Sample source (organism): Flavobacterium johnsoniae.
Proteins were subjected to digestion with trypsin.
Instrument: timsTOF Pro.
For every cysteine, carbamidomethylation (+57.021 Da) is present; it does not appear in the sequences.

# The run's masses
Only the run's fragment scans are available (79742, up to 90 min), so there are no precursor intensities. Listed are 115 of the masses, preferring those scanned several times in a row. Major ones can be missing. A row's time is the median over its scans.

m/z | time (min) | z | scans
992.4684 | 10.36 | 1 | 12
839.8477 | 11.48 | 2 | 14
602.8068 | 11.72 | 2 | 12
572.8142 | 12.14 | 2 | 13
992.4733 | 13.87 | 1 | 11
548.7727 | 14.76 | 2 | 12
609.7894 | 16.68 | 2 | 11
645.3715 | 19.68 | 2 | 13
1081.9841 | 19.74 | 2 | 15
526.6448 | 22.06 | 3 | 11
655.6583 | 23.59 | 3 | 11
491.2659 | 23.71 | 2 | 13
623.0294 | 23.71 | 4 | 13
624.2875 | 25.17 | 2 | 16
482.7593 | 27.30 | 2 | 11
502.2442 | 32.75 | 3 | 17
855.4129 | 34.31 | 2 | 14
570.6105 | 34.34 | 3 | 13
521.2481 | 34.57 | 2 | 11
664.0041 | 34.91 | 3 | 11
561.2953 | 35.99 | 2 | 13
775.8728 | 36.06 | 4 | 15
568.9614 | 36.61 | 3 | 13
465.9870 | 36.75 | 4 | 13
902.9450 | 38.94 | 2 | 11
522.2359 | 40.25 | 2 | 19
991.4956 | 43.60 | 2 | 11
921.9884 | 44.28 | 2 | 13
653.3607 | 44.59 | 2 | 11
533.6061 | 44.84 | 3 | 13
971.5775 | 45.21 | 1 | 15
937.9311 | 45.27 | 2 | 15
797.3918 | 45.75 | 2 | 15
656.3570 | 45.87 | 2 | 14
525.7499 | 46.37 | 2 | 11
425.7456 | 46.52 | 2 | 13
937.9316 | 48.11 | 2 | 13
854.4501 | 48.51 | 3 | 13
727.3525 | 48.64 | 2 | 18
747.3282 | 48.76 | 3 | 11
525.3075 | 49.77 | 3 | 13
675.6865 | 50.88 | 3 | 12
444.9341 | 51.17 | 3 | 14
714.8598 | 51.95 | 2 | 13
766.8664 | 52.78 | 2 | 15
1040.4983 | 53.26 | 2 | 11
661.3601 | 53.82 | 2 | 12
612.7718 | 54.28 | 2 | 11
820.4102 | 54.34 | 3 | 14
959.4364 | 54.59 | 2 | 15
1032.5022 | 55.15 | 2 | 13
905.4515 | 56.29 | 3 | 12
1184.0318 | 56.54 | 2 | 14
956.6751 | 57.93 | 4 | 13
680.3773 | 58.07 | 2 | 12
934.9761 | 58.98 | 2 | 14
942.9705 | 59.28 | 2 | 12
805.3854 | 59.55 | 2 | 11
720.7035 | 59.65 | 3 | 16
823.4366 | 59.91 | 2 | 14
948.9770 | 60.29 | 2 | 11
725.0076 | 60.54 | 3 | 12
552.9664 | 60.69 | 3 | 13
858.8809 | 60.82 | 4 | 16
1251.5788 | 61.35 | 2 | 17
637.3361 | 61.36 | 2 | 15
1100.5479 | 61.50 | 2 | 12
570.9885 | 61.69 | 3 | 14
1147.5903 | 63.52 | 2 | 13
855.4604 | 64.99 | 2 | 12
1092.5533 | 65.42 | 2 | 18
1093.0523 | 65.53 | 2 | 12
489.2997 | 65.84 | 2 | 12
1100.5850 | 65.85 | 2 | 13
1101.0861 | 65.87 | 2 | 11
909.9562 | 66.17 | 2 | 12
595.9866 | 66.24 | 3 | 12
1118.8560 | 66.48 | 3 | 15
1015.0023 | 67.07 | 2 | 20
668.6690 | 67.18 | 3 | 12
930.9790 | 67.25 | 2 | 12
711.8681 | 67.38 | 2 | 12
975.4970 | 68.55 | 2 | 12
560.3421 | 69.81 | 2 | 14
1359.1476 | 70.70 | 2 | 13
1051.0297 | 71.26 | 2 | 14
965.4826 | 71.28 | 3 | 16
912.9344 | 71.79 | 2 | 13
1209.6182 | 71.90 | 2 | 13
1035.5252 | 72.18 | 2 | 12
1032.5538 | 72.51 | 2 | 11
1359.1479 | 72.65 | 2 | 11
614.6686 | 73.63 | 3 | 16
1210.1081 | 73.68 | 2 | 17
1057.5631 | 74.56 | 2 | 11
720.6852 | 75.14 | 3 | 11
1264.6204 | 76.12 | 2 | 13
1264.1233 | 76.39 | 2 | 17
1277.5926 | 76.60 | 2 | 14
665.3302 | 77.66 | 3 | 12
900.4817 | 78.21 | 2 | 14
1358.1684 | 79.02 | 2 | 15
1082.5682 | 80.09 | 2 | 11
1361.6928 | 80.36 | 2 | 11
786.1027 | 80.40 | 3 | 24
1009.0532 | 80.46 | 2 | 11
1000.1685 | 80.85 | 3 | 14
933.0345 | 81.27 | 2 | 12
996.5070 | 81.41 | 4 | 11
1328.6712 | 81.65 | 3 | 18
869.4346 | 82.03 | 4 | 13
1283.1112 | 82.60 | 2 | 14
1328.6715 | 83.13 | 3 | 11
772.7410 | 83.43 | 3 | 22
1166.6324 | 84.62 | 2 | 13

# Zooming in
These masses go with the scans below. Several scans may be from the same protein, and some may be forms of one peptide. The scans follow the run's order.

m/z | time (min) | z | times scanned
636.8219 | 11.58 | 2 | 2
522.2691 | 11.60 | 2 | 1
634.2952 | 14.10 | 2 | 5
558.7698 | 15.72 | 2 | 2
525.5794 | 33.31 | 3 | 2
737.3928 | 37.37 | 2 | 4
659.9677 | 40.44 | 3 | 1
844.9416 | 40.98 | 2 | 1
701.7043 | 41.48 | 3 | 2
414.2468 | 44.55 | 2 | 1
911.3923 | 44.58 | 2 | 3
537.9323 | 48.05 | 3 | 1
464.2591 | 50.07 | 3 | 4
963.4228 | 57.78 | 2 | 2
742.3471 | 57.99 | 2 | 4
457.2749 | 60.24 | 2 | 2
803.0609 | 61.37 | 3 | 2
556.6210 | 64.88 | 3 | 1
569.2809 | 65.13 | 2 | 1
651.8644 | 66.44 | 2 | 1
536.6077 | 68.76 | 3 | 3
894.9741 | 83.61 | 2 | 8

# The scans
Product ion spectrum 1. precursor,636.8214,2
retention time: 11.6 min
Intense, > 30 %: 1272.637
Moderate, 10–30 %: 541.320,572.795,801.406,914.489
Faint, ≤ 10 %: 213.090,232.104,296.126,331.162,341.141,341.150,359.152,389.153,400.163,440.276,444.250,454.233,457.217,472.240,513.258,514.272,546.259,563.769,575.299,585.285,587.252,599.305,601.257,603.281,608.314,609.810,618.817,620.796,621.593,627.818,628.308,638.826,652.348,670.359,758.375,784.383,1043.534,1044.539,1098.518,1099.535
First choice: GATELMETHKR - 0.99
Protein: Thioredoxin family protein (Fjoh_0571, A5FMG8)
Ion assignments:
440.28 y3
541.32 y4
670.36 y5
801.41 y6
914.49 y7
1043.53 y8
572.80 y9(2+)
608.31 y10(2+)
359.15 b4
472.24 b5
603.28 b6
1098.52 b10
652.35 y5-H2O
784.38 y6-NH3
513.26 y8-H2O(2+)
599.31 y10-H2O(2+)
341.14 b4-H2O
454.23 b5-H2O
331.16 a4
627.82 parent-H2O(2+)
628.31 parent-NH3(2+)
1272.64 parent

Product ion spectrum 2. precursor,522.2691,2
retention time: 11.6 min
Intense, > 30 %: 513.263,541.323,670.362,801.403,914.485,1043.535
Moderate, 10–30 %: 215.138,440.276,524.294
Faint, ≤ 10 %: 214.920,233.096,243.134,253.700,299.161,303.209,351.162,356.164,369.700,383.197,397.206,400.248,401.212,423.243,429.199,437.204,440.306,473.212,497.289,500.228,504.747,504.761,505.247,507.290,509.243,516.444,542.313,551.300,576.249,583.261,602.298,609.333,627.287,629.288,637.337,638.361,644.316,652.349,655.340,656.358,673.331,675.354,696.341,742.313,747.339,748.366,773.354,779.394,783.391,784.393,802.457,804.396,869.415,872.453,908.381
Against scan 1, the neutral mass is about 229.10 Da lighter. Shared peaks include scan 1's y3, y4, y5, y6 and y7. Shifted by that mass: that scan's b5 to 243.13 (b2 here), b10 to 869.42 (b7 here).
First choice: ELMETHKR - 0.99
Protein: Thioredoxin family protein (Fjoh_0571, A5FMG8)
Ion assignments:
303.21 y2
440.28 y3
541.32 y4
670.36 y5
801.40 y6
401.21 y6(2+)
914.49 y7
243.13 b2
869.42 b7
423.24 y3-NH3
524.29 y4-NH3
652.35 y5-H2O
783.39 y6-H2O
356.16 b3-H2O
215.14 a2
513.26 parent-H2O(2+)
1043.54 parent

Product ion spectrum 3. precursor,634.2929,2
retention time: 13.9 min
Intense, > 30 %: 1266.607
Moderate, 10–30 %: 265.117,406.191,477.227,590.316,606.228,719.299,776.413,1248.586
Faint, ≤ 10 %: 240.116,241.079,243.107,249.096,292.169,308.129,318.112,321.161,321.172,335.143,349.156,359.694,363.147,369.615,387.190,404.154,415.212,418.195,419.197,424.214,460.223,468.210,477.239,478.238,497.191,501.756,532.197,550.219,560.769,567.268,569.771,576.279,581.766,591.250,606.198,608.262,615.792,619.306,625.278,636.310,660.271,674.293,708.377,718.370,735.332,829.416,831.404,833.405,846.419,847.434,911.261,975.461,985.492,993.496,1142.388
First choice: EYEQQLAN[+0.9840]GSK - 0.95
Protein: Homospermidine synthase (Spermidine-specific) (SAMN05444388_11543, A0A1M5UYE9)
Ion assignments:
406.19 y4
477.23 y5
590.32 y6
718.37 y7
359.69 y7(2+)
846.42 y8
975.46 y9
569.77 y10(2+)
550.22 b4
829.42 y8-NH3
415.21 y8-NH3(2+)
560.77 y10-H2O(2+)
532.20 b4-H2O
660.27 b5-H2O
265.12 a2
625.28 parent-H2O(2+)

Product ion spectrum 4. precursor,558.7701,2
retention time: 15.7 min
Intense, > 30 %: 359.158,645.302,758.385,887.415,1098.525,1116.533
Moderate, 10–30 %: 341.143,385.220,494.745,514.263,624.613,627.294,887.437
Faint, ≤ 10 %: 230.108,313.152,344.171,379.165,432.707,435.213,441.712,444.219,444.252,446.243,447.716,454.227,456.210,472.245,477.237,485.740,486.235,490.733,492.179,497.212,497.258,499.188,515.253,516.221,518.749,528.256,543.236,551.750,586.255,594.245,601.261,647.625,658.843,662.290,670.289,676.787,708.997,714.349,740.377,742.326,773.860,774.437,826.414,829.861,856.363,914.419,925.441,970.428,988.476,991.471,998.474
Against scan 1, this peptide measures about 156.10 Da lighter. Recurring here: that scan's b4 and b5. Shifted by that mass: that scan's y4 to 385.22 (y3 here), y5 to 514.26 (y4 here), y6 to 645.30 (y5 here), y7 to 758.39 (y6 here), y8 to 887.44 (y7 here).
First choice: GATELMETHK - 0.99
Protein: Thioredoxin family protein (Fjoh_0571, A5FMG8)
Ion assignments:
385.22 y3
514.26 y4
645.30 y5
758.39 y6
887.44 y7
444.22 y7(2+)
988.48 y8
494.75 y8(2+)
359.16 b4
472.25 b5
970.43 b9
627.29 y5-H2O
740.38 y6-H2O
435.21 y7-H2O(2+)
485.74 y8-H2O(2+)
486.24 y8-NH3(2+)
341.14 b4-H2O
454.23 b5-H2O
1116.53 parent

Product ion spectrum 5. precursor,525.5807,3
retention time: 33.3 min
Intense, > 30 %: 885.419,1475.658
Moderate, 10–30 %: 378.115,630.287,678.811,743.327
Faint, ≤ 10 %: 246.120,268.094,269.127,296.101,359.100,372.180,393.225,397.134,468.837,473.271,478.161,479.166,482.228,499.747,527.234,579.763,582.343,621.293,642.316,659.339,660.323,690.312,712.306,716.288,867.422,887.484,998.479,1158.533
First choice: VTDTCIPEHEAFR - 0.99
Protein: Homospermidine synthase (Spermidine-specific) (SAMN05444388_11543, A0A1M5UYE9)
Ion assignments:
393.23 y3
659.34 y5
885.42 y7
499.75 y8(2+)
1158.53 y9
579.76 y9(2+)
630.29 y10(2+)
1475.66 y12
690.31 b6
527.23 b9(2+)
867.42 y7-H2O
621.29 y10-H2O(2+)
678.81 y11-H2O(2+)
478.16 internal-TDTC

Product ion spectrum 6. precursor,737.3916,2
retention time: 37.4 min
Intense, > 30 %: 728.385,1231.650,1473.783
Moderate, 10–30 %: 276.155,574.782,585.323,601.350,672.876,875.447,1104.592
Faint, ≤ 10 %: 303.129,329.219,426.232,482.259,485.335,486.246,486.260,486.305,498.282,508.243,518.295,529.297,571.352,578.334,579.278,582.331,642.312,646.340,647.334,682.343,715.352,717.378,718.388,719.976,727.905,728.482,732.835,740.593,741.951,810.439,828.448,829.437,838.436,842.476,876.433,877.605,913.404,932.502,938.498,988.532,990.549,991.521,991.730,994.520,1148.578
First choice: EIKDLSAAELQEK - 0.99
Protein: Large ribosomal subunit protein uL29 (rpmC, A5FMZ2)
Ion assignments:
276.16 y2
646.34 y5
717.38 y6
875.45 y8
988.53 y9
1231.65 y11
672.88 y12(2+)
486.26 b4
828.45 b8
810.44 b8-H2O
728.39 parent-H2O(2+)
1473.78 parent

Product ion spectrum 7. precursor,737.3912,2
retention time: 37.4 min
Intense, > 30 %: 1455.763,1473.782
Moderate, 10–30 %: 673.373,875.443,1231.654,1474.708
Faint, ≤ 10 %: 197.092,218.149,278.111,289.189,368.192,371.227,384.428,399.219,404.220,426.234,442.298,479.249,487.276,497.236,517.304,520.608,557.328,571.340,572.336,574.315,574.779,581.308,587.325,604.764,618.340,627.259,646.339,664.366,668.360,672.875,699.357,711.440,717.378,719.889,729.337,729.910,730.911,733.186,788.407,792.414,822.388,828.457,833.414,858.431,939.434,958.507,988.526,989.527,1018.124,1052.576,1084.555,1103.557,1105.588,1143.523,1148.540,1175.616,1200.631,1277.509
The same precursor as scan 6 and at about the same time. The peaks in common include that scan's b8, y5, y6, y8, y9, y11 and y12(2+).
First choice: EIKDLSAAELQEK - 0.99
Protein: Large ribosomal subunit protein uL29 (rpmC, A5FMZ2)
Ion assignments:
404.22 y3
517.30 y4
646.34 y5
717.38 y6
788.41 y7
875.44 y8
988.53 y9
1103.56 y10
1231.65 y11
672.88 y12(2+)
371.23 b3
828.46 b8
479.25 b9(2+)
699.36 y6-H2O
858.43 y8-NH3
664.37 y12-NH3(2+)
668.36 b6-H2O
1052.58 b10-H2O
1473.78 parent

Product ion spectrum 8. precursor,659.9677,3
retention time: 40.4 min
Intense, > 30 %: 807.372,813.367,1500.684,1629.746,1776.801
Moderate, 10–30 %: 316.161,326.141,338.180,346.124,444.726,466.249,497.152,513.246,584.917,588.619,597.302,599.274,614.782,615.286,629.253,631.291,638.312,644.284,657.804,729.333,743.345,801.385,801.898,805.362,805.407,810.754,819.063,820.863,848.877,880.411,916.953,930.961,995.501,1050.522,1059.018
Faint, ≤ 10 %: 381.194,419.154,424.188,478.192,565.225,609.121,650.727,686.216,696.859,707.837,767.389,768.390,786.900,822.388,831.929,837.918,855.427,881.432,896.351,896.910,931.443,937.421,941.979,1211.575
First choice: SNFESVSEEAYTDTSRR - 0.90
Protein: Hypothetical lipoprotein (Fjoh_2300, A5FHJ6)
Ion assignments:
657.80 y11(2+)
1500.68 y13
1629.75 y14
1776.80 y15
478.19 b4
565.23 b5
880.41 y7-H2O
937.42 y16-NH3(2+)
346.12 internal-SEE

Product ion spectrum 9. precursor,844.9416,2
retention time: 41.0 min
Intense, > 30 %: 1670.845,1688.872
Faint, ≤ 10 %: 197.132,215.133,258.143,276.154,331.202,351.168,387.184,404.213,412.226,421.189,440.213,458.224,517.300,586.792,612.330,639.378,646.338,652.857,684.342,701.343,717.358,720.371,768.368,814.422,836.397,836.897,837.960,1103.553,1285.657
Compared with scan 6, the neutral mass is about 215.10 Da heavier. The peaks in common include scan 6's y2 and y5. Moved by the same mass: scan 6's b4 to 701.34 (b6 here).
First choice: QSEIKDLSAAELQEK - 0.99
Protein: Large ribosomal subunit protein uL29 (rpmC, A5FMZ2)
Ion assignments:
276.15 y2
404.21 y3
517.30 y4
646.34 y5
1103.55 y10
458.22 b4
701.34 b6
814.42 b7
586.79 b11(2+)
1285.66 b12
258.14 y2-H2O
387.18 y3-NH3
440.21 b4-H2O
1688.87 parent

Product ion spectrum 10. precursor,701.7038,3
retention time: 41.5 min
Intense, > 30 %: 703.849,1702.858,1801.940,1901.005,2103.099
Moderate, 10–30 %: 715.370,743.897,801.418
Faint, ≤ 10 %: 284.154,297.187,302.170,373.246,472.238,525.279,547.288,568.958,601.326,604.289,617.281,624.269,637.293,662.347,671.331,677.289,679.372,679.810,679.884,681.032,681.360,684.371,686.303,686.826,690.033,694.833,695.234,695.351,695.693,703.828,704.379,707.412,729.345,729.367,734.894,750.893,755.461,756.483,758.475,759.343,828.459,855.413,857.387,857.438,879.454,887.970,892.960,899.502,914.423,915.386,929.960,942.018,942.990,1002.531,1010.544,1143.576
First choice: TTVVTDEHSYSKPELAVVK - 0.90
Protein: Aminopeptidase N (Fjoh_1551, A5FJN6)
Ion assignments:
755.46 y7
679.37 y12(2+)
743.90 y13(2+)
801.42 y14(2+)
1702.86 y15
1801.94 y16
1901.01 y17
302.17 b3
734.89 y13-H2O(2+)
892.96 y16-NH3(2+)
695.69 parent-H2O(3+)
2103.10 parent

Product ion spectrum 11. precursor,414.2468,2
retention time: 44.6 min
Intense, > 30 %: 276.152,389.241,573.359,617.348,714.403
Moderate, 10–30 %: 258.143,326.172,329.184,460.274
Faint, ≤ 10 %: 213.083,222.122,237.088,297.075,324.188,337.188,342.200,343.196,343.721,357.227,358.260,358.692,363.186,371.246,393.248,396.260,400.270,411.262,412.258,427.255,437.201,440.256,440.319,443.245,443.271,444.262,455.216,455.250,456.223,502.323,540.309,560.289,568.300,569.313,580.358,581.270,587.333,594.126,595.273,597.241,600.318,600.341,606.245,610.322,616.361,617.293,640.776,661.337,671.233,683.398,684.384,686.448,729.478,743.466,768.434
First choice: IPDLIEK - 0.98
Protein: PASTA domain-containing protein (SAMN05444388_10429, A0A1M5M3Z6)
Ion assignments:
276.15 y2
389.24 y3
502.32 y4
617.35 y5
714.40 y6
326.17 b3
258.14 y2-H2O
600.32 y5-NH3
342.20 internal-DLI
568.30 internal-PDLIE

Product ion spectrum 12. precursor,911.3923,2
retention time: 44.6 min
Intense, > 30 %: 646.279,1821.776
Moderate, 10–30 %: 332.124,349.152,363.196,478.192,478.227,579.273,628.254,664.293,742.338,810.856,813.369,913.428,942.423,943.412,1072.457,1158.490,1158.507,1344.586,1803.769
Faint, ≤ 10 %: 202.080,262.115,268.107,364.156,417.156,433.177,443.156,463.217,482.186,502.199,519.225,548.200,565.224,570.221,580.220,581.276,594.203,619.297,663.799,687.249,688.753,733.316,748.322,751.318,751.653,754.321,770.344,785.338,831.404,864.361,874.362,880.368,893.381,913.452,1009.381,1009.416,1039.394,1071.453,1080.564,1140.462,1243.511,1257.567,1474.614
First choice: SNFESVSEEAYTDTSR - 0.99
Protein: Hypothetical lipoprotein (Fjoh_2300, A5FHJ6)
Ion assignments:
363.20 y3
478.23 y4
579.27 y5
742.34 y6
813.37 y7
942.42 y8
1071.45 y9
1158.49 y10
1257.57 y11
810.86 y14(2+)
202.08 b2
349.15 b3
478.19 b4
565.22 b5
664.29 b6
751.32 b7
880.37 b8
1009.42 b9
1243.51 b11
1344.59 b12
1140.46 y10-H2O
663.80 y12-H2O(2+)
332.12 b3-NH3
548.20 b5-NH3
646.28 b6-H2O
733.32 b7-H2O
1821.78 parent
463.22 internal-FESV

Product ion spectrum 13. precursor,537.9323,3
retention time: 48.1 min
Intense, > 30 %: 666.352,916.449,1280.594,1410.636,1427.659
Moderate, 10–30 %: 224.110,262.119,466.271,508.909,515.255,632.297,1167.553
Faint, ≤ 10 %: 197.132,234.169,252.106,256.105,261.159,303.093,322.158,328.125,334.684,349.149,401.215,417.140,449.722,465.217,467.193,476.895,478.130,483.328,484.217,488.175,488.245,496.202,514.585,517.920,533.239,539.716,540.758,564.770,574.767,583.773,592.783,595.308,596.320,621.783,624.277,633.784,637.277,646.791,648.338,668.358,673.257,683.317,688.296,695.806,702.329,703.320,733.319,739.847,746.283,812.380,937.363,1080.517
First choice: ALFNSYSYAEYRK - 0.99
Protein: Thioredoxin family protein (Fjoh_0571, A5FMG8)
Ion assignments:
466.27 y3
595.31 y4
666.35 y5
916.45 y7
583.77 y9(2+)
1280.59 y10
1427.66 y11
648.34 y5-H2O
812.38 y6-NH3
449.72 y7-H2O(2+)
574.77 y9-H2O(2+)
632.30 y10-NH3(2+)
1410.64 y11-NH3
515.26 b5-H2O
261.16 internal-LF
262.12 internal-FN
349.15 internal-FNS

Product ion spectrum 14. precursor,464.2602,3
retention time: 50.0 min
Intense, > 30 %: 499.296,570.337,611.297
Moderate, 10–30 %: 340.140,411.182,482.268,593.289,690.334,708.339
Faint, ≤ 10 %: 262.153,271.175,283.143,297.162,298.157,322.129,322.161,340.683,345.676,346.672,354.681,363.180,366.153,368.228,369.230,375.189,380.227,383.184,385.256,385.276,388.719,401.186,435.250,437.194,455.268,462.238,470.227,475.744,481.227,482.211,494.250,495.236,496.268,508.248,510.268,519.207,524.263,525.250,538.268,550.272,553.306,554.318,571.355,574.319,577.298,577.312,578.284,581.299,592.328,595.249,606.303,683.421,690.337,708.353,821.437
First choice: MAHAISPIANPLR - 0.99
Protein: Large ribosomal subunit protein uL29 (rpmC, A5FMZ2)
Ion assignments:
385.26 y3
499.30 y4
570.34 y5
683.42 y6
340.14 b3
411.18 b4
524.26 b5
611.30 b6
708.35 b7
354.68 b7(2+)
821.44 b8
271.18 y2-NH3
368.23 y3-NH3
482.27 y4-NH3
553.31 y5-NH3
322.13 b3-H2O
593.29 b6-H2O
690.34 b7-H2O
345.68 b7-H2O(2+)
383.18 a4
496.27 a5
283.14 internal-ANP

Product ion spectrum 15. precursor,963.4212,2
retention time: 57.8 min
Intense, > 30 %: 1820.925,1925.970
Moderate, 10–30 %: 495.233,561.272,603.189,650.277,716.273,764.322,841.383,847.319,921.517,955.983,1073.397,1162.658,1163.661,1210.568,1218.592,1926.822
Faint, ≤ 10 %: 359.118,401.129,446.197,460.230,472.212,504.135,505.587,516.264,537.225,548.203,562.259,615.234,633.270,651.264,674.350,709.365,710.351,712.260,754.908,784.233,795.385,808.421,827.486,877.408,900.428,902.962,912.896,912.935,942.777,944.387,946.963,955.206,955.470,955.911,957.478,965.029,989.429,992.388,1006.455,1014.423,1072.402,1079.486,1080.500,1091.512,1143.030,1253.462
First choice: DENDELMNQYLTNNGR - 0.90
Protein: Thioredoxin family protein (Fjoh_0571, A5FMG8)
Ion assignments:
460.23 y4
561.27 y5
674.35 y6
1210.57 y10
841.38 y14(2+)
359.12 b3
603.19 b5
716.27 b6
847.32 b7
1072.40 b9-NH3

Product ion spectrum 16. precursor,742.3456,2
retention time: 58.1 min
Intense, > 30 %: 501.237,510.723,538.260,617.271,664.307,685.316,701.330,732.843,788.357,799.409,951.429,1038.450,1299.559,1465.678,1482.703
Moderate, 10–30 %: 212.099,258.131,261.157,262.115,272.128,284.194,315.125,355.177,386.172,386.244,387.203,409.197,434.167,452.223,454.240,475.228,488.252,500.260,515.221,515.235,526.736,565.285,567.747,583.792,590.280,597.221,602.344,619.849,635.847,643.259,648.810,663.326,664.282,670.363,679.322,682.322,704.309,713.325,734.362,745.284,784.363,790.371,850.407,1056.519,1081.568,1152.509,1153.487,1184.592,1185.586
Compared with scan 13, the neutral mass is about 128.10 Da lighter. Moved by the same mass: scan 13's y5 to 538.26 (y4 here), y7 to 788.36 (y6 here), y10 to 1152.51 (y9 here), y11 to 1299.56 (y10 here).
First choice: ALFNSYSYAEYR - 0.99
Protein: Thioredoxin family protein (Fjoh_0571, A5FMG8)
Ion assignments:
538.26 y4
701.33 y5
788.36 y6
951.43 y7
1038.45 y8
1152.51 y9
1299.56 y10
386.17 y6-NH3(2+)
510.72 y8-H2O(2+)
567.75 y9-H2O(2+)
Likely interfering peptide: IGEQAWIAYYNR, 2+, precursor 742.37. Ions: y3 452.22, y6 799.41, y8 1056.52, y9 1184.59

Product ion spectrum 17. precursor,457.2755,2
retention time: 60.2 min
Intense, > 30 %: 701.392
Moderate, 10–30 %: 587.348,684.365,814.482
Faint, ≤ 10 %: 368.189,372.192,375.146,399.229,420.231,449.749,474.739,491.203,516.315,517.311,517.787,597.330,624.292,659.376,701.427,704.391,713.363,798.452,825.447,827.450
First choice: not identified

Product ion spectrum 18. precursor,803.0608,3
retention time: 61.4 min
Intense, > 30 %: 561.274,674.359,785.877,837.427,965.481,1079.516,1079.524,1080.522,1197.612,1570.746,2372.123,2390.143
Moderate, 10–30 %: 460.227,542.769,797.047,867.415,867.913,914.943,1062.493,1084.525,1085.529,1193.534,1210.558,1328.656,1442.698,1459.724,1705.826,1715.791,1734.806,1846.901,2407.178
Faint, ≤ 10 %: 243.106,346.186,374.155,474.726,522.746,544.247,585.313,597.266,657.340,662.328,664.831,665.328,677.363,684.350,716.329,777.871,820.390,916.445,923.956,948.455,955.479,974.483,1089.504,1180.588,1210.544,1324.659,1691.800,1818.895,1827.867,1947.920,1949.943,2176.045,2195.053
Compared with scan 15, the neutral mass is about 481.33 Da heavier. Shared peaks include scan 15's y4, y5, y6 and y10. Shifted by that mass: scan 15's b5 to 1084.53 (b9 here), b6 to 1197.61 (b10 here), b7 to 1328.66 (b11 here).
First choice: IVLRDENDELMNQYLTNNGR - 0.99
Protein: Thioredoxin family protein (Fjoh_0571, A5FMG8)
Ion assignments:
346.19 y3
460.23 y4
561.27 y5
674.36 y6
837.43 y7
965.48 y8
1079.52 y9
1210.56 y10
662.33 y11(2+)
955.48 b8
1084.53 b9
542.77 b9(2+)
1197.61 b10
1328.66 b11
664.83 b11(2+)
1442.70 b12
1570.75 b13
785.88 b13(2+)
867.42 b14(2+)
1846.90 b15
923.96 b15(2+)
974.48 b16(2+)
2176.05 b18
544.25 y5-NH3
657.34 y6-NH3
820.39 y7-NH3
948.46 y8-NH3
474.73 y8-NH3(2+)
1062.49 y9-NH3
1193.53 y10-NH3
597.27 y10-NH3(2+)
1089.50 y18-NH3(2+)
1180.59 b10-NH3
1715.79 b14-H2O
914.94 b15-H2O(2+)
1079.52 b18-H2O(2+)
797.05 parent-H2O(3+)
2407.18 parent
665.33 b11(2+) 13C
867.91 b14(2+) 13C
1080.52 y9 13C
1085.53 b9 13C

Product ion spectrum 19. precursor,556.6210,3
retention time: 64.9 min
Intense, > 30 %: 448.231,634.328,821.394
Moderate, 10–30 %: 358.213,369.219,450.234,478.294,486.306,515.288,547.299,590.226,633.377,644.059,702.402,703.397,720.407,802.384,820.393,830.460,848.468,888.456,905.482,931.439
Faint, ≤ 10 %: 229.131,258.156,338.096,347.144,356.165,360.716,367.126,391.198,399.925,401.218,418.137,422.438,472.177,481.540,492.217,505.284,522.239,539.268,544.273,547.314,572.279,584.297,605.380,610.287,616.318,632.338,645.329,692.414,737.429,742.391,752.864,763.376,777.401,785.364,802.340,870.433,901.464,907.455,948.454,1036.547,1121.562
First choice: KPFLFSQGESVWSR - 0.99
Protein: Aminopeptidase N (Fjoh_1551, A5FJN6)
Ion assignments:
448.23 y3
547.30 y4
634.33 y5
763.38 y6
820.39 y7
948.45 y8
486.31 b4
633.38 b5
720.41 b6
848.47 b7
905.48 b8
1121.56 b10
616.32 y5-H2O
802.38 y7-H2O
702.40 b6-H2O
830.46 b7-H2O
888.46 b8-NH3
605.38 a5
692.41 a6
358.21 internal-PFL
505.28 internal-PFLF

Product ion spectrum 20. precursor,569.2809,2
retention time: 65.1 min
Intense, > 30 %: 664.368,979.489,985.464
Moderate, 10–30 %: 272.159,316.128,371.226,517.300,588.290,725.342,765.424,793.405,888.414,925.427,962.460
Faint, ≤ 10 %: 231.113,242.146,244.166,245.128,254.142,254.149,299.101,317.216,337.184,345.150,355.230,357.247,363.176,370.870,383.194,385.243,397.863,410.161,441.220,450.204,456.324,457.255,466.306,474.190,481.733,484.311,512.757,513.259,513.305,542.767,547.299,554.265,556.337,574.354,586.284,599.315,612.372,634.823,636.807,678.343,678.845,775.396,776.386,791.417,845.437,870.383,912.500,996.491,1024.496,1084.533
First choice: SAWEFAELGK - 0.99
Protein: Aminopeptidase N (Fjoh_1551, A5FJN6)
Ion assignments:
317.22 y3
517.30 y5
664.37 y6
793.41 y7
979.49 y8
345.15 b3
474.19 b4
775.40 y7-H2O
776.39 y7-NH3
962.46 y8-NH3
481.73 y8-NH3(2+)

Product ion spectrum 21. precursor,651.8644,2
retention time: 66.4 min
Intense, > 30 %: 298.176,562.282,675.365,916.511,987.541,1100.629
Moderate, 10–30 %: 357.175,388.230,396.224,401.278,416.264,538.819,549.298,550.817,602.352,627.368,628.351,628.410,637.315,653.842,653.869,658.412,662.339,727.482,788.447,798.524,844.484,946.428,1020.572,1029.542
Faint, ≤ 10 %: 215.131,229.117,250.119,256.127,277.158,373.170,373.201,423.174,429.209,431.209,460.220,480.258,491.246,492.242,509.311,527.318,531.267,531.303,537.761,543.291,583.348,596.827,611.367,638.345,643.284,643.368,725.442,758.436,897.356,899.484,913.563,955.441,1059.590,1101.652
First choice: TTLAQIIAQESK - 0.99
Protein: Replication-associated recombination protein A (SAMN05444388_103400, A0A1M5LAJ1)
Ion assignments:
491.25 y4
562.28 y5
675.37 y6
788.45 y7
916.51 y8
987.54 y9
1100.63 y10
550.82 y10(2+)
899.48 y8-NH3
298.18 b3-H2O

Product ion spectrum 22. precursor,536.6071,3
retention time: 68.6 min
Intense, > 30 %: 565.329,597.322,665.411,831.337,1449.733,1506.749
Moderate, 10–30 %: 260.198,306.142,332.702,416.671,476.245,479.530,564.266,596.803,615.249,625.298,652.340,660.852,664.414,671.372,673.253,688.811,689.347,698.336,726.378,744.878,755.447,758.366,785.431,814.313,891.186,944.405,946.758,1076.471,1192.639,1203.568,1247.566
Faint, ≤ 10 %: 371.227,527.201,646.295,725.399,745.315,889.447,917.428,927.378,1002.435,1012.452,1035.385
First choice: TGEQHYDIVSAFIK - 0.99
Protein: Replication-associated recombination protein A (SAMN05444388_103400, A0A1M5LAJ1)
Ion assignments:
260.20 y2
565.33 y5
664.41 y6
332.70 y6(2+)
1192.64 y10
660.85 y11(2+)
1449.73 y12
1506.75 y13
831.34 b7
944.41 b8
652.34 y11-NH3(2+)
744.88 y13-H2O(2+)
814.31 b7-NH3
927.38 b8-NH3
371.23 internal-IVSA

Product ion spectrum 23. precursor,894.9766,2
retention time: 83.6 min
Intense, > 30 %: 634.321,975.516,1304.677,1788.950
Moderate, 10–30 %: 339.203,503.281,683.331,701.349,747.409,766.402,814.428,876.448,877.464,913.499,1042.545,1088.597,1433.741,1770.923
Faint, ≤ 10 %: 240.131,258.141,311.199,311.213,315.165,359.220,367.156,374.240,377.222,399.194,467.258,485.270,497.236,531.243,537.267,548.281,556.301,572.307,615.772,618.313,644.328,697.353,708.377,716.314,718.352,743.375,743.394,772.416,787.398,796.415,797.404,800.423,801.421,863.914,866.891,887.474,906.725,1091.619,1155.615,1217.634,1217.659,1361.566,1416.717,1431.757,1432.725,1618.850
First choice: GISVQSELVEIMENIK - 0.99
Protein: Thioredoxin family protein (Fjoh_0571, A5FMG8)
Ion assignments:
374.24 y3
503.28 y4
634.32 y5
747.41 y6
876.45 y7
975.52 y8
1088.60 y9
1217.63 y10
1304.68 y11
1432.73 y12
766.40 y13(2+)
1618.85 y14
258.14 b3
485.27 b5
572.31 b6
701.35 b7
814.43 b8
913.50 b9
1042.55 b10
1155.62 b11
644.33 y11-NH3(2+)
240.13 b3-H2O
339.20 b4-H2O
467.26 b5-H2O
683.33 b7-H2O
796.42 b8-H2O
797.40 b8-NH3
315.17 internal-SVQ

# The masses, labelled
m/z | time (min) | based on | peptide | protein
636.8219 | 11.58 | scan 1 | GATELMETHKR | Thioredoxin family protein (A5FMG8)
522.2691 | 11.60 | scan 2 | ELMETHKR | Thioredoxin family protein (A5FMG8)
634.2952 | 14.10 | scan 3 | EYEQQLAN[+0.9840]GSK | Homospermidine synthase (Spermidine-specific) (A0A1M5UYE9)
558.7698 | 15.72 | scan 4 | GATELMETHK | Thioredoxin family protein (A5FMG8)
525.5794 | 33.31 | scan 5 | VTDTCIPEHEAFR | Homospermidine synthase (Spermidine-specific) (A0A1M5UYE9)
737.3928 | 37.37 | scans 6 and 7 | EIKDLSAAELQEK | rpmC
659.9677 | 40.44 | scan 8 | SNFESVSEEAYTDTSRR | Hypothetical lipoprotein (A5FHJ6)
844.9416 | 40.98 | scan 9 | QSEIKDLSAAELQEK | rpmC
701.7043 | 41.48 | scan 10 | TTVVTDEHSYSKPELAVVK | Aminopeptidase N (A5FJN6)
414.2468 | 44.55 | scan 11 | IPDLIEK | PASTA domain-containing protein (A0A1M5M3Z6)
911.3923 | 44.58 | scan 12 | SNFESVSEEAYTDTSR | Hypothetical lipoprotein (A5FHJ6)
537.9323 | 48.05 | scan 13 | ALFNSYSYAEYRK | Thioredoxin family protein (A5FMG8)
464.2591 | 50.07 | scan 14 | MAHAISPIANPLR | rpmC
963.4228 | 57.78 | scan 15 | DENDELMNQYLTNNGR | Thioredoxin family protein (A5FMG8)
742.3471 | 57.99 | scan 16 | ALFNSYSYAEYR | Thioredoxin family protein (A5FMG8)
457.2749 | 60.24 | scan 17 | unassigned | -
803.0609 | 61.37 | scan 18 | IVLRDENDELMNQYLTNNGR | Thioredoxin family protein (A5FMG8)
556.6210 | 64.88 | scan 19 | KPFLFSQGESVWSR | Aminopeptidase N (A5FJN6)
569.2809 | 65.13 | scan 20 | SAWEFAELGK | Aminopeptidase N (A5FJN6)
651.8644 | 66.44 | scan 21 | TTLAQIIAQESK | Replication-associated recombination protein A (A0A1M5LAJ1)
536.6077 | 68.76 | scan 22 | TGEQHYDIVSAFIK | Replication-associated recombination protein A (A0A1M5LAJ1)
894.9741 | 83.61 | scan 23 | GISVQSELVEIMENIK | Thioredoxin family protein (A5FMG8)

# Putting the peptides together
- Scans 1, 2, 4, 13, 15, 16, 18 and 23: 8 peptides of Thioredoxin family protein (Fjoh_0571, A5FMG8). These scans cover residues 8-20, 110-129, 154-164 and 186-201 of its 205 residues.
- Scans 3 and 5: 2 peptides of Homospermidine synthase (Spermidine-specific) (SAMN05444388_11543, A0A1M5UYE9). These scans cover residues 27-37 and 112-124 of its 322 residues.
- Scans 6, 7, 9 and 14: 3 peptides of Large ribosomal subunit protein uL29 (rpmC, A5FMZ2). These scans cover residues 3-17 and 30-42 of its 63 residues.
- Scans 8 and 12: 2 peptides of Hypothetical lipoprotein (Fjoh_2300, A5FHJ6). These scans cover residues 77-93 of its 169 residues.
- Scans 10, 19 and 20: 3 peptides of Aminopeptidase N (Fjoh_1551, A5FJN6). These scans cover residues 25-43, 148-161 and 245-254 of its 615 residues.
- Scans 21 and 22: 2 peptides of Replication-associated recombination protein A (SAMN05444388_103400, A0A1M5LAJ1). These scans cover residues 53-64 and 236-249 of its 425 residues.